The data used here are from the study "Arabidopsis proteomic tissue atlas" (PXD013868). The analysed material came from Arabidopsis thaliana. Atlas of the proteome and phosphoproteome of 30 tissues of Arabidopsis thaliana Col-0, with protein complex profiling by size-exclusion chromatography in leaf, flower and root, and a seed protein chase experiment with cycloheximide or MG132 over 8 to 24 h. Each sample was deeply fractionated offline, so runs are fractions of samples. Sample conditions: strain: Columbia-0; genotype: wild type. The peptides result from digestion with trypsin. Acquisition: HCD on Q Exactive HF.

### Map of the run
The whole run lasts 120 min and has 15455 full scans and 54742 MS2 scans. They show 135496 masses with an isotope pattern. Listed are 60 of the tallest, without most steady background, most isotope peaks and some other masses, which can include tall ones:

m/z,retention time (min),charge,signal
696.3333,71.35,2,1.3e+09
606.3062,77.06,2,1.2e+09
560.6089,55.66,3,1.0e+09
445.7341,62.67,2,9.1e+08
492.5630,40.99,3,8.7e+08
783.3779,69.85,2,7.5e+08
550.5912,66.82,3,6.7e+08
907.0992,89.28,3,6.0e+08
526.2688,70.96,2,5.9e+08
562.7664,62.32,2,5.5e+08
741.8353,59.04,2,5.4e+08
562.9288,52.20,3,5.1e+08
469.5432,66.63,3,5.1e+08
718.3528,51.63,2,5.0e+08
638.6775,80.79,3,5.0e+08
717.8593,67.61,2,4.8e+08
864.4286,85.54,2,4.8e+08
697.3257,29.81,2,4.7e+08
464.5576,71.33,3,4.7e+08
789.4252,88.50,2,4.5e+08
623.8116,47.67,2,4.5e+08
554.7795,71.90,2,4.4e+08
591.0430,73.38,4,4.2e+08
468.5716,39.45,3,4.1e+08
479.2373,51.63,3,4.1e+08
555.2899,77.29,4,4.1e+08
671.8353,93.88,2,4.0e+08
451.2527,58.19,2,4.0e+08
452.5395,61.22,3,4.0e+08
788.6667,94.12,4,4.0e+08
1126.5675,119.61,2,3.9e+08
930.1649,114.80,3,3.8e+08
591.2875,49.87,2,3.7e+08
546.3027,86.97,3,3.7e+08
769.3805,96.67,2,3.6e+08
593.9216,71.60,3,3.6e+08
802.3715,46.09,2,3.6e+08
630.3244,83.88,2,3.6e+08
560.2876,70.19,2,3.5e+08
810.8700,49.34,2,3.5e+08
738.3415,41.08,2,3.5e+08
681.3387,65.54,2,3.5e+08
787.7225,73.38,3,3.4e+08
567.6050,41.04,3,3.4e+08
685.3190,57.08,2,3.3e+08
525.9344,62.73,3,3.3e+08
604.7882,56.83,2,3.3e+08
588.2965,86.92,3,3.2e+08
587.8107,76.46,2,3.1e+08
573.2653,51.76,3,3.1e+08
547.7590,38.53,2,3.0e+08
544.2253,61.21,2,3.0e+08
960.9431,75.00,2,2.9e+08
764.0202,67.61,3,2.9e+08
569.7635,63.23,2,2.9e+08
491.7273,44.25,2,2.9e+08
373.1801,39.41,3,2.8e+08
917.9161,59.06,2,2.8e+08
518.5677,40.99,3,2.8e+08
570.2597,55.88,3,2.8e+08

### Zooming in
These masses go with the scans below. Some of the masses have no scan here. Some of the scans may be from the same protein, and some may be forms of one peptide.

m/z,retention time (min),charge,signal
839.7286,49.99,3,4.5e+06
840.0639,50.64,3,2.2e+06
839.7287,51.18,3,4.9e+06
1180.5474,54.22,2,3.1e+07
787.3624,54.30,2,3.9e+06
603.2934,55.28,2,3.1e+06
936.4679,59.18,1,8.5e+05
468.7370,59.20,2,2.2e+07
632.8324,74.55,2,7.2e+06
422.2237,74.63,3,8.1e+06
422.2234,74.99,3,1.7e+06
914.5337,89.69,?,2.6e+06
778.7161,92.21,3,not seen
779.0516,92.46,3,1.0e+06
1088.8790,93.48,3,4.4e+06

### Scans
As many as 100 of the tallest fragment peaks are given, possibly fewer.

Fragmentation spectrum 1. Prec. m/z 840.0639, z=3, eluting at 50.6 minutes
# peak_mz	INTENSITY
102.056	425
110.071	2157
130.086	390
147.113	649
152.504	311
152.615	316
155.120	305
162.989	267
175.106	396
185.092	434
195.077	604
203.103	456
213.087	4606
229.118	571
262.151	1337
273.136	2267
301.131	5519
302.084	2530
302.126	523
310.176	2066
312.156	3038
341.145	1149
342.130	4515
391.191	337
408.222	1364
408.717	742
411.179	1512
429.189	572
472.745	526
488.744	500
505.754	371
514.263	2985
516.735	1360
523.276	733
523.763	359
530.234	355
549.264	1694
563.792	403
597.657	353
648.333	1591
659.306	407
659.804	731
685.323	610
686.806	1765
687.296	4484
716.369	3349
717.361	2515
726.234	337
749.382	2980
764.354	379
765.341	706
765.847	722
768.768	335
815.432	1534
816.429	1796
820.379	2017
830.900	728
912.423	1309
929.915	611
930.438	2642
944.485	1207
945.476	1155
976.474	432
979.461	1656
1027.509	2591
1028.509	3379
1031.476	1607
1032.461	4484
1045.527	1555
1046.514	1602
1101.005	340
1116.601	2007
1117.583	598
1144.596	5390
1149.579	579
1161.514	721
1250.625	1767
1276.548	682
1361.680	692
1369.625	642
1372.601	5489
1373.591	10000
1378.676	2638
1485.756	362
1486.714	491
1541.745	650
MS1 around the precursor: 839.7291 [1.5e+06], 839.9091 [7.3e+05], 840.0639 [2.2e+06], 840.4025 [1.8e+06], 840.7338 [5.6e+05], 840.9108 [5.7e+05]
ID: RTTNGSVVETVPDEPN(+0.98)GDVSAESR selected as M+1 (90%)
From: Ribonuclease TUDOR 1 (TSN1, Q8VZG7)
Fragment assignments: 102.056 [imm E], 185.092 [internal-PD-CO], 203.103 [internal-TT], 213.087 [internal-PD], 229.118 [internal-VE], 262.151 [y2+], 312.156 [internal-VPD], 342.130 [internal-PDE], 391.191 [y3+], 408.222 [b8++], 472.745 [b9++], 514.263 [b10-H2O++], 516.735 [y10++], 523.276 [b10++], 549.264 [y5+], 563.792 [b11-H2O++], 648.333 [y6+], 687.296 [y13++], 716.369 [b7+], 815.432 [b8+], 816.429 [b8+ 13C], 820.379 [y8+], 944.485 [b9+], 1027.509 [b10-H2O+], 1028.509 [b10-NH3+], 1032.461 [y10+], 1045.527 [b10+], 1116.601 [a11+], 1144.596 [b11+], 1161.514 [y11+], 1276.548 [y12+], 1373.591 [y13+]

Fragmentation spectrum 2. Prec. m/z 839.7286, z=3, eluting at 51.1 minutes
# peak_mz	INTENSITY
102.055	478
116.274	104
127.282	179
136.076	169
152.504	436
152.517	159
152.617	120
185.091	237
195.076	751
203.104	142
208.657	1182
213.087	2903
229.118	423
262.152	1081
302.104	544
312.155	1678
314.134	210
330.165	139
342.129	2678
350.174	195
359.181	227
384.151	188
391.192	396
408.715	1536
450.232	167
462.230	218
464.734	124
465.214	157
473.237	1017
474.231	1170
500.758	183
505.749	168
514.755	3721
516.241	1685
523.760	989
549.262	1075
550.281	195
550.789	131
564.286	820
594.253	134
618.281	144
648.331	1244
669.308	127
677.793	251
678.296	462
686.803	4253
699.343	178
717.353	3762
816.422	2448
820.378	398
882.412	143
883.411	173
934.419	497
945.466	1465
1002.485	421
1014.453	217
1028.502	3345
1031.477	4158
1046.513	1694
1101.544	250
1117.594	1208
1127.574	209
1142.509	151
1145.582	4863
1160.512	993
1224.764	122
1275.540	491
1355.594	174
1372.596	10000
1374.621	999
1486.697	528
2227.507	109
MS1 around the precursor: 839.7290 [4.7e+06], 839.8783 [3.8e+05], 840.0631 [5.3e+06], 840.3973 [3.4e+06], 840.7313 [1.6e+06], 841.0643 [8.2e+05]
ID: RTTN(+0.98)GSVVETVPDEPNGDVSAESR (95%)
From: Ribonuclease TUDOR 1 (TSN1, Q8VZG7)
Fragment assignments: 102.055 [imm E], 185.091 [internal-PD-CO], 203.104 [internal-TT], 213.087 [internal-PD], 229.118 [internal-VE], 262.152 [y2+], 312.155 [internal-VPD], 330.165 [internal-VET], 342.129 [internal-PDE], 350.174 [b7-H2O++], 359.181 [b7++], 384.151 [internal-PNGD], 391.192 [y3+], 408.715 [b8++], 462.230 [y4+], 473.237 [b9++], 474.231 [b4+], 514.755 [b10-H2O++], 516.241 [y10++], 523.760 [b10++], 549.262 [y5+], 564.286 [b11-H2O++], 618.281 [b6+], 648.331 [y6+], 677.793 [y13-H2O++], 678.296 [y13-NH3++], 686.803 [y13++], 699.343 [b7-H2O+], 717.353 [b7+], 816.422 [b8+], 820.378 [y8+], 934.419 [y9+], 945.466 [b9+], 1014.453 [y10-NH3+], 1028.502 [b10-H2O+], 1031.477 [y10+], 1046.513 [b10+], 1127.574 [b11-H2O+], 1142.509 [y11-H2O+], 1145.582 [b11+], 1160.512 [y11+], 1275.540 [y12+], 1372.596 [y13+], 1486.697 [b14+]

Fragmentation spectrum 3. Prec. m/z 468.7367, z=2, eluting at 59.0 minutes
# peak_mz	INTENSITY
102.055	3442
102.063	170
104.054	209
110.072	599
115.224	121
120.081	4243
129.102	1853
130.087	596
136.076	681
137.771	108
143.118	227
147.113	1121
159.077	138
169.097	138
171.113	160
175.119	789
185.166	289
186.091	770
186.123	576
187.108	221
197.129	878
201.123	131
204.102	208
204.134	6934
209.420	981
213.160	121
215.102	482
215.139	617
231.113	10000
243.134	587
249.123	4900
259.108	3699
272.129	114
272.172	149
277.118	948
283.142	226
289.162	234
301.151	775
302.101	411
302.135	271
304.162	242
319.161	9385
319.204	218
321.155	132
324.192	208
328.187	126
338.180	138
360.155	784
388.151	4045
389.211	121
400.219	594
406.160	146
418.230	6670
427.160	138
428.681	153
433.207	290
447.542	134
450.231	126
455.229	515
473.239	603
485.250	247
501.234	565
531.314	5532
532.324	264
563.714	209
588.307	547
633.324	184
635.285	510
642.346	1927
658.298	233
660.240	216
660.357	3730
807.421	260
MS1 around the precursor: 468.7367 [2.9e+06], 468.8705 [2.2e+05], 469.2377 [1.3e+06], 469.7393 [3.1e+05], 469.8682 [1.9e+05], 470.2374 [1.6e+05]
ID: EFELVDGK (99%)
From: Peroxynitrite isomerase Rv2717c (At1g79260, O64527)
Fragment assignments: 102.055 [a1+], 120.081 [imm F], 129.102 [y1-H2O+], 130.087 [y1-NH3+], 147.113 [y1+], 185.166 [internal-LV-CO], 186.123 [y2-H2O+], 187.108 [y2-NH3+], 204.134 [y2+], 213.160 [internal-LV], 215.102 [internal-VD], 215.139 [internal-EL-CO], 243.134 [internal-EL], 249.123 [a2+], 259.108 [b2-H2O+], 277.118 [b2+], 301.151 [y3-H2O+], 302.135 [y3-NH3+], 319.161 [y3+], 328.187 [internal-LVD], 388.151 [b3-H2O+], 400.219 [y4-H2O+], 406.160 [b3+], 418.230 [y4+], 501.234 [b4-H2O+], 531.314 [y5+], 642.346 [y6-H2O+], 660.357 [y6+], 807.421 [y7+]

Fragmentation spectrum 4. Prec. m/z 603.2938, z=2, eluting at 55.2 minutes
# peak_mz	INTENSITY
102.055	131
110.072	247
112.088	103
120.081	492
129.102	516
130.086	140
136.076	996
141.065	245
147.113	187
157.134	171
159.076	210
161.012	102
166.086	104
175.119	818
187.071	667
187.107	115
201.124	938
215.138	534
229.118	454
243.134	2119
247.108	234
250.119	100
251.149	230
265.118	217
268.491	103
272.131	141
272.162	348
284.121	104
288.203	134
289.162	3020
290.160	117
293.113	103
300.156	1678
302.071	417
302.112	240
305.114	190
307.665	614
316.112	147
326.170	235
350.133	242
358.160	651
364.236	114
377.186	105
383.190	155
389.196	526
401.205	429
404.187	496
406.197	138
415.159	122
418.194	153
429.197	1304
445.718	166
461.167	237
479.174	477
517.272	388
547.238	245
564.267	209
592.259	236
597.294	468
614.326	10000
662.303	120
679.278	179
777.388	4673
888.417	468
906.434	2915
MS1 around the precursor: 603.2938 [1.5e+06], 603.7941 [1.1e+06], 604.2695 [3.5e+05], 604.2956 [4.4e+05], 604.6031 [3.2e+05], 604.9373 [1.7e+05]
ID: ADIEYPIDNR (99%)
From: U11/U12 small nuclear ribonucleoprotein 48 kDa protein (SNRNP48, Q9M8X2)
Fragment assignments: 102.055 [imm E], 112.088 [imm R-NH3], 136.076 [imm Y], 159.076 [a2+], 175.119 [y1+], 187.071 [b2+], 201.124 [internal-DI-CO], 215.138 [internal-IE-CO], 229.118 [internal-DI], 243.134 [internal-IE], 265.118 [internal-EY-CO], 272.131 [y2-NH3+], 272.162 [a3+], 289.162 [y2+], 293.113 [internal-EY], 300.156 [b3+], 307.665 [y5++], 326.170 [internal-PID], 358.160 [internal-DIE], 389.196 [y6++], 401.205 [a4+], 404.187 [y3+], 406.197 [internal-IEY], 429.197 [b4+], 517.272 [y4+], 564.267 [a5+], 592.259 [b5+], 597.294 [y5-NH3+], 614.326 [y5+], 777.388 [y6+], 888.417 [y7-H2O+], 906.434 [y7+]

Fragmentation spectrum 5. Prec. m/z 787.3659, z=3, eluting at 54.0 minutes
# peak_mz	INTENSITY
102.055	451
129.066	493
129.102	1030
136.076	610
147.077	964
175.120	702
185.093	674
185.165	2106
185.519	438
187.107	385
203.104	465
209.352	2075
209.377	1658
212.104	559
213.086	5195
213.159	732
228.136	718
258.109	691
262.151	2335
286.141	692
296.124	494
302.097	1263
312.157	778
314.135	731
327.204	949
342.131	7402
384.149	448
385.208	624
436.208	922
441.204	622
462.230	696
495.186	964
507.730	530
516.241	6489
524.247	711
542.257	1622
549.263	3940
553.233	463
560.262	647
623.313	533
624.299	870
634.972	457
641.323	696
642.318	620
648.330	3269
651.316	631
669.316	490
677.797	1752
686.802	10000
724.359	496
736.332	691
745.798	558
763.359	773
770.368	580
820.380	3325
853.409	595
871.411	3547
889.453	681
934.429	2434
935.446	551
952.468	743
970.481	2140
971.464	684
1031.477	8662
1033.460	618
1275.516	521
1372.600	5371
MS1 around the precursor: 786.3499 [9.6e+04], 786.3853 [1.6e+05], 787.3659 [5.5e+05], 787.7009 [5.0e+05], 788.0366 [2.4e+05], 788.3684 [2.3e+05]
Compared with scan 2, the neutral mass is about 157.09 Da lighter. The peaks in common include that scan's y5+, y6+, y8+, y9+, y10+, y10++, y13+ and y13++. Shifted by that mass: scan 2's b7+ to 560.262 (b6+ here).
ID: TTNGSVVETVPDEPNGDVSAESR (99%)
From: Ribonuclease TUDOR 1 (TSN1, Q8VZG7)
Fragment assignments: 102.055 [imm E], 175.120 [y1+], 185.093 [b2-H2O+], 187.107 [internal-SV], 203.104 [b2+], 212.104 [internal-PN], 213.086 [internal-PD], 262.151 [y2+], 312.157 [internal-VPD], 342.131 [internal-PDE], 384.149 [internal-PNGD], 462.230 [y4+], 507.730 [y10-NH3++], 516.241 [y10++], 542.257 [b6-H2O+], 549.263 [y5+], 560.262 [b6+], 641.323 [b7-H2O+], 648.330 [y6+], 677.797 [y13-H2O++], 686.802 [y13++], 736.332 [y14++], 763.359 [y7+], 770.368 [b8-H2O+], 820.380 [y8+], 871.411 [b9-H2O+], 934.429 [y9+], 970.481 [b10-H2O+], 971.464 [b10-NH3+], 1031.477 [y10+], 1372.600 [y13+]

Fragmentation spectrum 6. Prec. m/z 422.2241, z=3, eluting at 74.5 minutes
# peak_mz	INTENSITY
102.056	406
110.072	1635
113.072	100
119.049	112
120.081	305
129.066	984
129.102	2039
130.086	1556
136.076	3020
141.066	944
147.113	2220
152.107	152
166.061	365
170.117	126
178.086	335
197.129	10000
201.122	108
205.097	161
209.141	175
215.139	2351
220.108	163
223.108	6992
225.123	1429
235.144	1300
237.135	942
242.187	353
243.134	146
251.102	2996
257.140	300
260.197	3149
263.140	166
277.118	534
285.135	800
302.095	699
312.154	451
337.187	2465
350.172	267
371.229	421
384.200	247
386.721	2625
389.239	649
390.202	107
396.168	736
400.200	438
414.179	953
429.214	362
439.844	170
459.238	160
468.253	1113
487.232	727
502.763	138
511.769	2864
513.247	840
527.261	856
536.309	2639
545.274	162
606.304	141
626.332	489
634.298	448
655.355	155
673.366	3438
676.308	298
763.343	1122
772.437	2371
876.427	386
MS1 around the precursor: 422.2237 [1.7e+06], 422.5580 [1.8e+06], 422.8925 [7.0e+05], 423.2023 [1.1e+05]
ID: ELSYVHFELK (99%)
From: Non-structural maintenance of chromosomes element 1 homolog (AT9943_LOCUS19729, A0A7G2FG65)
Fragment assignments: 102.056 [a1+], 110.072 [imm H], 120.081 [imm F], 129.102 [y1-H2O+], 130.086 [y1-NH3+], 136.076 [imm Y], 147.113 [y1+], 201.122 [internal-LS], 209.141 [internal-VH-CO], 215.139 [a2+], 223.108 [internal-SY-CO], 225.123 [b2-H2O+], 235.144 [internal-YV-CO], 237.135 [internal-VH], 242.187 [y2-H2O+], 243.134 [b2+], 251.102 [internal-SY], 257.140 [internal-HF-CO], 260.197 [y2+], 263.140 [internal-YV], 277.118 [internal-FE], 285.135 [internal-HF], 312.154 [b3-H2O+], 337.187 [y5++], 350.172 [internal-SYV], 371.229 [y3-H2O+], 384.200 [internal-VHF], 386.721 [y6++], 389.239 [y3+], 390.202 [internal-FEL], 396.168 [internal-HFE-H2O], 400.200 [internal-YVH], 414.179 [internal-HFE], 468.253 [y7++], 487.232 [internal-SYVH], 502.763 [y8-H2O++], 511.769 [y8++], 513.247 [internal-VHFE], 527.261 [internal-HFEL], 536.309 [y4+], 655.355 [y5-H2O+], 673.366 [y5+], 772.437 [y6+], 876.427 [b7+]

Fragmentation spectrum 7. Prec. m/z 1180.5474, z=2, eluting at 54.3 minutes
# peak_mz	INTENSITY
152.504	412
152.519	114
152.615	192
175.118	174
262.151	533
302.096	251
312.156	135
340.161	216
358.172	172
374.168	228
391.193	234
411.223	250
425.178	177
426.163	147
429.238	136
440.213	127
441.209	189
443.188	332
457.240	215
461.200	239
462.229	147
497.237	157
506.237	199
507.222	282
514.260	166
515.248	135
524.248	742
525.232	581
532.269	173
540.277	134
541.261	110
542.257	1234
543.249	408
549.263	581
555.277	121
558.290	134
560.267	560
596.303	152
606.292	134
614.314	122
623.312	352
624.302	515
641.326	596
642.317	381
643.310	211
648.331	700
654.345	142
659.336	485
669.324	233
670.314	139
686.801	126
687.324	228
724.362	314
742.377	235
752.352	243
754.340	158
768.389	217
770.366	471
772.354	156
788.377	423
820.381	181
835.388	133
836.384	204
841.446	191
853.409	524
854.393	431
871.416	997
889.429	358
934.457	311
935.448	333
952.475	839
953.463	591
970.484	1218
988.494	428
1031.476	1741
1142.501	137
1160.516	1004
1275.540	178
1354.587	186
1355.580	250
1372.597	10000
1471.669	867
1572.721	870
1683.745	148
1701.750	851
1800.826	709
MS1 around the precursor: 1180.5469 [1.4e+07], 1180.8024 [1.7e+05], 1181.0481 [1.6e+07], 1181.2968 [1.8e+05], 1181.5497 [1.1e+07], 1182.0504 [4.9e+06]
The same neutral mass as scan 5, at another charge and at about the same time. Shared peaks include that scan's y2+, y4+, y5+, y6+, y8+, y10+, y13+ and y13++.
ID: TTNGSVVETVPDEPNGDVSAESR (99%)
From: Ribonuclease TUDOR 1 (TSN1, Q8VZG7)
Fragment assignments: 175.118 [y1+], 262.151 [y2+], 312.156 [internal-VPD], 358.172 [internal-NGSV], 374.168 [b4+], 391.193 [y3+], 429.238 [internal-VVET], 443.188 [b5-H2O+], 461.200 [b5+], 462.229 [y4+], 532.269 [a6+], 542.257 [b6-H2O+], 549.263 [y5+], 560.267 [b6+], 641.326 [b7-H2O+], 648.331 [y6+], 659.336 [b7+], 686.801 [y13++], 770.366 [b8-H2O+], 788.377 [b8+], 820.381 [y8+], 871.416 [b9-H2O+], 889.429 [b9+], 970.484 [b10-H2O+], 988.494 [b10+], 1031.476 [y10+], 1142.501 [y11-H2O+], 1160.516 [y11+], 1275.540 [y12+], 1354.587 [y13-H2O+], 1355.580 [y13-NH3+], 1372.597 [y13+], 1471.669 [y14+], 1572.721 [y15+], 1683.745 [y16-H2O+], 1701.750 [y16+], 1800.826 [y17+]

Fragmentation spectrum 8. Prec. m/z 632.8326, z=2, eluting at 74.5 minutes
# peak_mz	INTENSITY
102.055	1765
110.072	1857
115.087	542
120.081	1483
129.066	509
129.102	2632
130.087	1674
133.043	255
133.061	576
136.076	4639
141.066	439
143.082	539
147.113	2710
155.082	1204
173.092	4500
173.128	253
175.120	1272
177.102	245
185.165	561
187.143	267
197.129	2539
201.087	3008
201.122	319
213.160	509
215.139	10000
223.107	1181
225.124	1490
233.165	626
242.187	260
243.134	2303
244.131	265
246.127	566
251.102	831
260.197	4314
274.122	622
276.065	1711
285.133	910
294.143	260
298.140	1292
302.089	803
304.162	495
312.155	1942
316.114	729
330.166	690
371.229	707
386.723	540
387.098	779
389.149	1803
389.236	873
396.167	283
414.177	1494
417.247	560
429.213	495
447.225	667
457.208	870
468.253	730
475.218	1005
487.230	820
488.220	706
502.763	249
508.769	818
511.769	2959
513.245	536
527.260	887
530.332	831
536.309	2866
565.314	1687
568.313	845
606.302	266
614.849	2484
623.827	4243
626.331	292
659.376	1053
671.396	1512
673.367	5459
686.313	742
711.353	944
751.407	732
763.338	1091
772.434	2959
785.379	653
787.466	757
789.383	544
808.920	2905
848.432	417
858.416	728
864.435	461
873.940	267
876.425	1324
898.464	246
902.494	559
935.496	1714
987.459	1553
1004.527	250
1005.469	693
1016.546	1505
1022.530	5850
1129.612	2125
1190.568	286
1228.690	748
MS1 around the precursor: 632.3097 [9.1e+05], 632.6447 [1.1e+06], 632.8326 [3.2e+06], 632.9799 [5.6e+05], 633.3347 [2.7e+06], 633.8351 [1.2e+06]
Same neutral mass as scan 6, in a different charge state and at about the same time. Recurring here: that scan's y2+, y3+, y4+, y5+, y6+, y6++, y7++ and y8++.
ID: ELSYVHFELK (99%)
From: Non-structural maintenance of chromosomes element 1 homolog (AT9943_LOCUS19729, A0A7G2FG65)
Fragment assignments: 102.055 [a1+], 110.072 [imm H], 120.081 [imm F], 129.102 [y1-H2O+], 130.087 [y1-NH3+], 136.076 [imm Y], 147.113 [y1+], 173.128 [internal-LS-CO], 201.122 [internal-LS], 215.139 [a2+], 223.107 [internal-SY-CO], 225.124 [b2-H2O+], 242.187 [y2-H2O+], 243.134 [b2+], 251.102 [internal-SY], 260.197 [y2+], 285.133 [internal-HF], 312.155 [b3-H2O+], 330.166 [b3+], 371.229 [y3-H2O+], 386.723 [y6++], 389.236 [y3+], 396.167 [internal-HFE-H2O], 414.177 [internal-HFE], 468.253 [y7++], 475.218 [b4-H2O+], 487.230 [internal-SYVH], 502.763 [y8-H2O++], 511.769 [y8++], 513.245 [internal-VHFE], 527.260 [internal-HFEL], 536.309 [y4+], 568.313 [y9++], 623.827 [precursor-H2O++], 673.367 [y5+], 711.353 [b6-H2O+], 772.434 [y6+], 848.432 [a7+], 858.416 [b7-H2O+], 876.425 [b7+], 935.496 [y7+], 987.459 [b8-H2O+], 1004.527 [y8-H2O+], 1005.469 [b8+], 1022.530 [y8+]

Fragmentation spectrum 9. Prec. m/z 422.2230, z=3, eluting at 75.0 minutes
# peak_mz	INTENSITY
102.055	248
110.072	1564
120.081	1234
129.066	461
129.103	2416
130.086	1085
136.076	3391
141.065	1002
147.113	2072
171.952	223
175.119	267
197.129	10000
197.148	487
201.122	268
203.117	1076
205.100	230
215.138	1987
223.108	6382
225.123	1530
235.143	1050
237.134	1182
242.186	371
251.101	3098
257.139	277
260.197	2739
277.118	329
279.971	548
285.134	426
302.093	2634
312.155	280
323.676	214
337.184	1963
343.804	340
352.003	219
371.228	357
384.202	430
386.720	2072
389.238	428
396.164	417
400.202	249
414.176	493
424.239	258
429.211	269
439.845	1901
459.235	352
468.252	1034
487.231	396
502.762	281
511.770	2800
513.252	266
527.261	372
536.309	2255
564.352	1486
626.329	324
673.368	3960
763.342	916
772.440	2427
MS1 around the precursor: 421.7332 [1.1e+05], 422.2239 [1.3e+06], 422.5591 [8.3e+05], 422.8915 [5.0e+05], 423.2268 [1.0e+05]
The same precursor as scan 6. Shared peaks include scan 6's y3+, y4+, y5+, y5++, y6+, y6++, y7++ and y8++.
ID: ELSYVHFELK (99%)
From: Non-structural maintenance of chromosomes element 1 homolog (AT9943_LOCUS19729, A0A7G2FG65)
Fragment assignments: 102.055 [a1+], 110.072 [imm H], 120.081 [imm F], 129.103 [y1-H2O+], 130.086 [y1-NH3+], 136.076 [imm Y], 147.113 [y1+], 201.122 [internal-LS], 215.138 [a2+], 223.108 [internal-SY-CO], 225.123 [b2-H2O+], 237.134 [internal-VH], 242.186 [y2-H2O+], 251.101 [internal-SY], 257.139 [internal-HF-CO], 260.197 [y2+], 277.118 [internal-FE], 285.134 [internal-HF], 312.155 [b3-H2O+], 337.184 [y5++], 371.228 [y3-H2O+], 384.202 [internal-VHF], 386.720 [y6++], 389.238 [y3+], 396.164 [internal-HFE-H2O], 414.176 [internal-HFE], 468.252 [y7++], 487.231 [internal-SYVH], 502.762 [y8-H2O++], 511.770 [y8++], 527.261 [internal-HFEL], 536.309 [y4+], 673.368 [y5+], 772.440 [y6+]

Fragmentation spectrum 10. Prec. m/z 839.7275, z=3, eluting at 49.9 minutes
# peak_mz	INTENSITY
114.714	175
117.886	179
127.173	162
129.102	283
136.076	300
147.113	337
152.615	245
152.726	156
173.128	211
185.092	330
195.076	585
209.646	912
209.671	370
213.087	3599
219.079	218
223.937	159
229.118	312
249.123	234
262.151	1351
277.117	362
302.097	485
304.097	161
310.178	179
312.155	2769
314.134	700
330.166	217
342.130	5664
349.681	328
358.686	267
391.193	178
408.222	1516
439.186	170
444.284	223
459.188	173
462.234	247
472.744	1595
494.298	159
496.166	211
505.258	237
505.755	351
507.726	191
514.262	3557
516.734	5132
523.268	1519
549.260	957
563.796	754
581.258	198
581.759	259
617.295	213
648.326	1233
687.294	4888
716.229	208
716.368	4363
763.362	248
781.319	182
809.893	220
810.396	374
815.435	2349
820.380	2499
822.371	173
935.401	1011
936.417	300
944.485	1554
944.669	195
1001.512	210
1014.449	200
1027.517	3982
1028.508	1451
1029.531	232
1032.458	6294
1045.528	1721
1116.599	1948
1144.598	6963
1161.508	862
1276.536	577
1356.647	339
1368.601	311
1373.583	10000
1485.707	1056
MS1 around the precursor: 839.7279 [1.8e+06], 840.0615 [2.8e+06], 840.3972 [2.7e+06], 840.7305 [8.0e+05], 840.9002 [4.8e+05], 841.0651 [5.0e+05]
Same precursor as scan 2. A modification may sit on another residue here, which would move the fragments between the two sites. Shared peaks include scan 2's y2+, y3+, y4+, y5+, y6+ and y8+.
ID: RTTNGSVVETVPDEPN(+0.98)GDVSAESR (99%)
From: Ribonuclease TUDOR 1 (TSN1, Q8VZG7)
Fragment assignments: 185.092 [internal-PD-CO], 213.087 [internal-PD], 229.118 [internal-VE], 262.151 [y2+], 312.155 [internal-VPD], 330.166 [internal-VET], 342.130 [internal-PDE], 349.681 [b7-H2O++], 358.686 [b7++], 391.193 [y3+], 408.222 [b8++], 462.234 [y4+], 472.744 [b9++], 507.726 [y10-H2O++], 514.262 [b10-H2O++], 516.734 [y10++], 523.268 [b10++], 549.260 [y5+], 563.796 [b11-H2O++], 581.258 [y11++], 581.759 [y11++ 13C], 617.295 [b6+], 648.326 [y6+], 687.294 [y13++], 716.368 [b7+], 763.362 [y7+], 815.435 [b8+], 820.380 [y8+], 935.401 [y9+], 944.485 [b9+], 1014.449 [y10-H2O+], 1027.517 [b10-H2O+], 1028.508 [b10-NH3+], 1032.458 [y10+], 1045.528 [b10+], 1116.599 [a11+], 1144.598 [b11+], 1161.508 [y11+], 1276.536 [y12+], 1373.583 [y13+], 1485.707 [b14+]

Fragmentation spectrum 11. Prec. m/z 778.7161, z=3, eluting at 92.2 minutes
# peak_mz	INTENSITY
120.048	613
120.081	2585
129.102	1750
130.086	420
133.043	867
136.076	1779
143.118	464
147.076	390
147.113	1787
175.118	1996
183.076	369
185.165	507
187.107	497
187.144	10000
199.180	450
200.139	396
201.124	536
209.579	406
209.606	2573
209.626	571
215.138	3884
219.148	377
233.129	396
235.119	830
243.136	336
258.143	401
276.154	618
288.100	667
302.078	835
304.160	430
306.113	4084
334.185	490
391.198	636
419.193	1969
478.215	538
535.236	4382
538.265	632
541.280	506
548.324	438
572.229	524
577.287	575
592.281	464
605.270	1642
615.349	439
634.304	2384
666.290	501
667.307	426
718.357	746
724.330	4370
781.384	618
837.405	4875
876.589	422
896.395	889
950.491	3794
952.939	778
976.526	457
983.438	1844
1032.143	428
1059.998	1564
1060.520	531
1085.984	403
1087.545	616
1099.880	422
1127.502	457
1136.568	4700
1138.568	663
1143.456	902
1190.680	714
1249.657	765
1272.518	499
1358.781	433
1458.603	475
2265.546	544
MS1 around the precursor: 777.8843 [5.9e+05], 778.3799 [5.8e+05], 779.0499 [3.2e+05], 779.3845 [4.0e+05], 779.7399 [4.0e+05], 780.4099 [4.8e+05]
ID: TLTLPHVLSVEC(+57.02)SDFVGSDEK selected as M+1 (98%)
From: U11/U12 small nuclear ribonucleoprotein 48 kDa protein (SNRNP48, Q9M8X2)
Fragment assignments: 120.081 [imm F], 129.102 [y1-H2O+], 130.086 [y1-NH3+], 133.043 [imm C(cam)], 147.113 [y1+], 187.144 [a2+], 215.138 [b2+], 258.143 [y2-H2O+], 276.154 [y2+], 334.185 [internal-PHV], 391.198 [internal-FVGS], 419.193 [internal-DFVG], 478.215 [y4+], 535.236 [y5+], 572.229 [y10++], 634.304 [y6+], 781.384 [y7+], 896.395 [y8+], 952.939 [y17++], 983.438 [y9+], 1059.998 [y19++], 1143.456 [y10+], 1190.680 [b11+], 1272.518 [y11+], 1458.603 [y13+]

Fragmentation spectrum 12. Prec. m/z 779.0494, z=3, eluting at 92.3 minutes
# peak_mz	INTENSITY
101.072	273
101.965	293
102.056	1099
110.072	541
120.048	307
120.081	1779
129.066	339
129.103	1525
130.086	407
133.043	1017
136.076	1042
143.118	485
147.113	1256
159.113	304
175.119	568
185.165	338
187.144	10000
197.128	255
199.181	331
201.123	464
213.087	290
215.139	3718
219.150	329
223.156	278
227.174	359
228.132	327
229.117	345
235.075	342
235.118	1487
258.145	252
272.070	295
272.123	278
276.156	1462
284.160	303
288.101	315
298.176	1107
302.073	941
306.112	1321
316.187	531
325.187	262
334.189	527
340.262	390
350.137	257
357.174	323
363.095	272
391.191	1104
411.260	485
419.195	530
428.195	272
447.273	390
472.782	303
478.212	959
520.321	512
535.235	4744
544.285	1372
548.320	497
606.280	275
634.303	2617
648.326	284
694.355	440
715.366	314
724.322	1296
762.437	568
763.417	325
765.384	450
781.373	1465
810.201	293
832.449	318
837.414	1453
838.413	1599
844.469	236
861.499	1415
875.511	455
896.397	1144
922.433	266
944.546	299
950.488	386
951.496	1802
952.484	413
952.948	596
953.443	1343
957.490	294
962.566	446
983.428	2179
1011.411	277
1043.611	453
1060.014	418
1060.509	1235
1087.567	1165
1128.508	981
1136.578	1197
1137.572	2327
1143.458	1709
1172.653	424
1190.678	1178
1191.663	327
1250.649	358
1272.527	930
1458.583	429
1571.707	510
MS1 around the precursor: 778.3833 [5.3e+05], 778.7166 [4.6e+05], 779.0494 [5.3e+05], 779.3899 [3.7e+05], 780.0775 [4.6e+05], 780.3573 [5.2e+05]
ID: TLTLPHVLSVEC(+57.02)SDFVGSDEK selected as M+2 (99%)
From: U11/U12 small nuclear ribonucleoprotein 48 kDa protein (SNRNP48, Q9M8X2)
Fragment assignments: 102.056 [imm E], 110.072 [imm H], 120.081 [imm F], 129.103 [y1-H2O+], 130.086 [y1-NH3+], 133.043 [imm C(cam)], 147.113 [y1+], 187.144 [a2+], 197.128 [b2-H2O+], 201.123 [internal-LS], 215.139 [b2+], 229.117 [internal-VE], 235.118 [internal-PH], 258.145 [y2-H2O+], 276.156 [y2+], 298.176 [b3-H2O+], 316.187 [b3+], 334.189 [internal-PHV], 350.137 [internal-SDF], 363.095 [internal-C(+57.02)SD], 391.191 [y7++], 411.260 [b4-H2O+], 419.195 [internal-DFVG], 447.273 [internal-LPHV], 472.782 [b9-H2O++], 478.212 [y4+], 535.235 [y5+], 634.303 [y6+], 762.437 [b7+], 781.373 [y7+], 896.397 [y8+], 944.546 [b9-H2O+], 952.948 [y17++], 953.443 [y17++ 13C], 962.566 [b9+], 983.428 [y9+], 1043.611 [b10-H2O+], 1060.014 [y19++], 1060.509 [y19++ 13C], 1143.458 [y10+], 1172.653 [b11-H2O+], 1190.678 [b11+], 1272.527 [y11+], 1458.583 [y13+], 1571.707 [y14+]

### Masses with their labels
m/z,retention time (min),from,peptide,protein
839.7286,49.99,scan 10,RTTNGSVVETVPDEPN(+0.98)GDVSAESR,TSN1
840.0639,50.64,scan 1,RTTNGSVVETVPDEPN(+0.98)GDVSAESR selected as M+1,TSN1
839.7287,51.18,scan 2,RTTN(+0.98)GSVVETVPDEPNGDVSAESR,TSN1
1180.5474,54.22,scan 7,TTNGSVVETVPDEPNGDVSAESR,TSN1
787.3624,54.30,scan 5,TTNGSVVETVPDEPNGDVSAESR,TSN1
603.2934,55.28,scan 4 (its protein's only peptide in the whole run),ADIEYPIDNR,SNRNP48 (rests on one peptide)
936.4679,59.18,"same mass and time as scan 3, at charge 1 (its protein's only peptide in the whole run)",EFELVDGK,At1g79260 (rests on one peptide)
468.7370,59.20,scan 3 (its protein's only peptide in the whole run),EFELVDGK,At1g79260 (rests on one peptide)
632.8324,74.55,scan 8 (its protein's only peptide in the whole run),ELSYVHFELK,Non-structural maintenance of chromosomes element 1 homolog (A0A7G2FG65) (rests on one peptide)
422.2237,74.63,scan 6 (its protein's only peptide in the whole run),ELSYVHFELK,Non-structural maintenance of chromosomes element 1 homolog (A0A7G2FG65) (rests on one peptide)
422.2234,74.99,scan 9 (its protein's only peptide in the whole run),ELSYVHFELK,Non-structural maintenance of chromosomes element 1 homolog (A0A7G2FG65) (rests on one peptide)
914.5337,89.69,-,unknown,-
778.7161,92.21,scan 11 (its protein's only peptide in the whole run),TLTLPHVLSVEC(+57.02)SDFVGSDEK selected as M+1,SNRNP48 (rests on one peptide)
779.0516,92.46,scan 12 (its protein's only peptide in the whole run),TLTLPHVLSVEC(+57.02)SDFVGSDEK selected as M+2,SNRNP48 (rests on one peptide)
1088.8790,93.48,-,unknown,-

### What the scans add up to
- Scans 1, 2, 5, 7 and 10: 2 peptides of Ribonuclease TUDOR 1 (TSN1, Q8VZG7). These scans cover residues 227-250 of its 991 residues.
- Scans 4, 11 and 12: 2 peptides of U11/U12 small nuclear ribonucleoprotein 48 kDa protein (SNRNP48, Q9M8X2). These scans cover residues 190-210 and 593-602 of its 712 residues.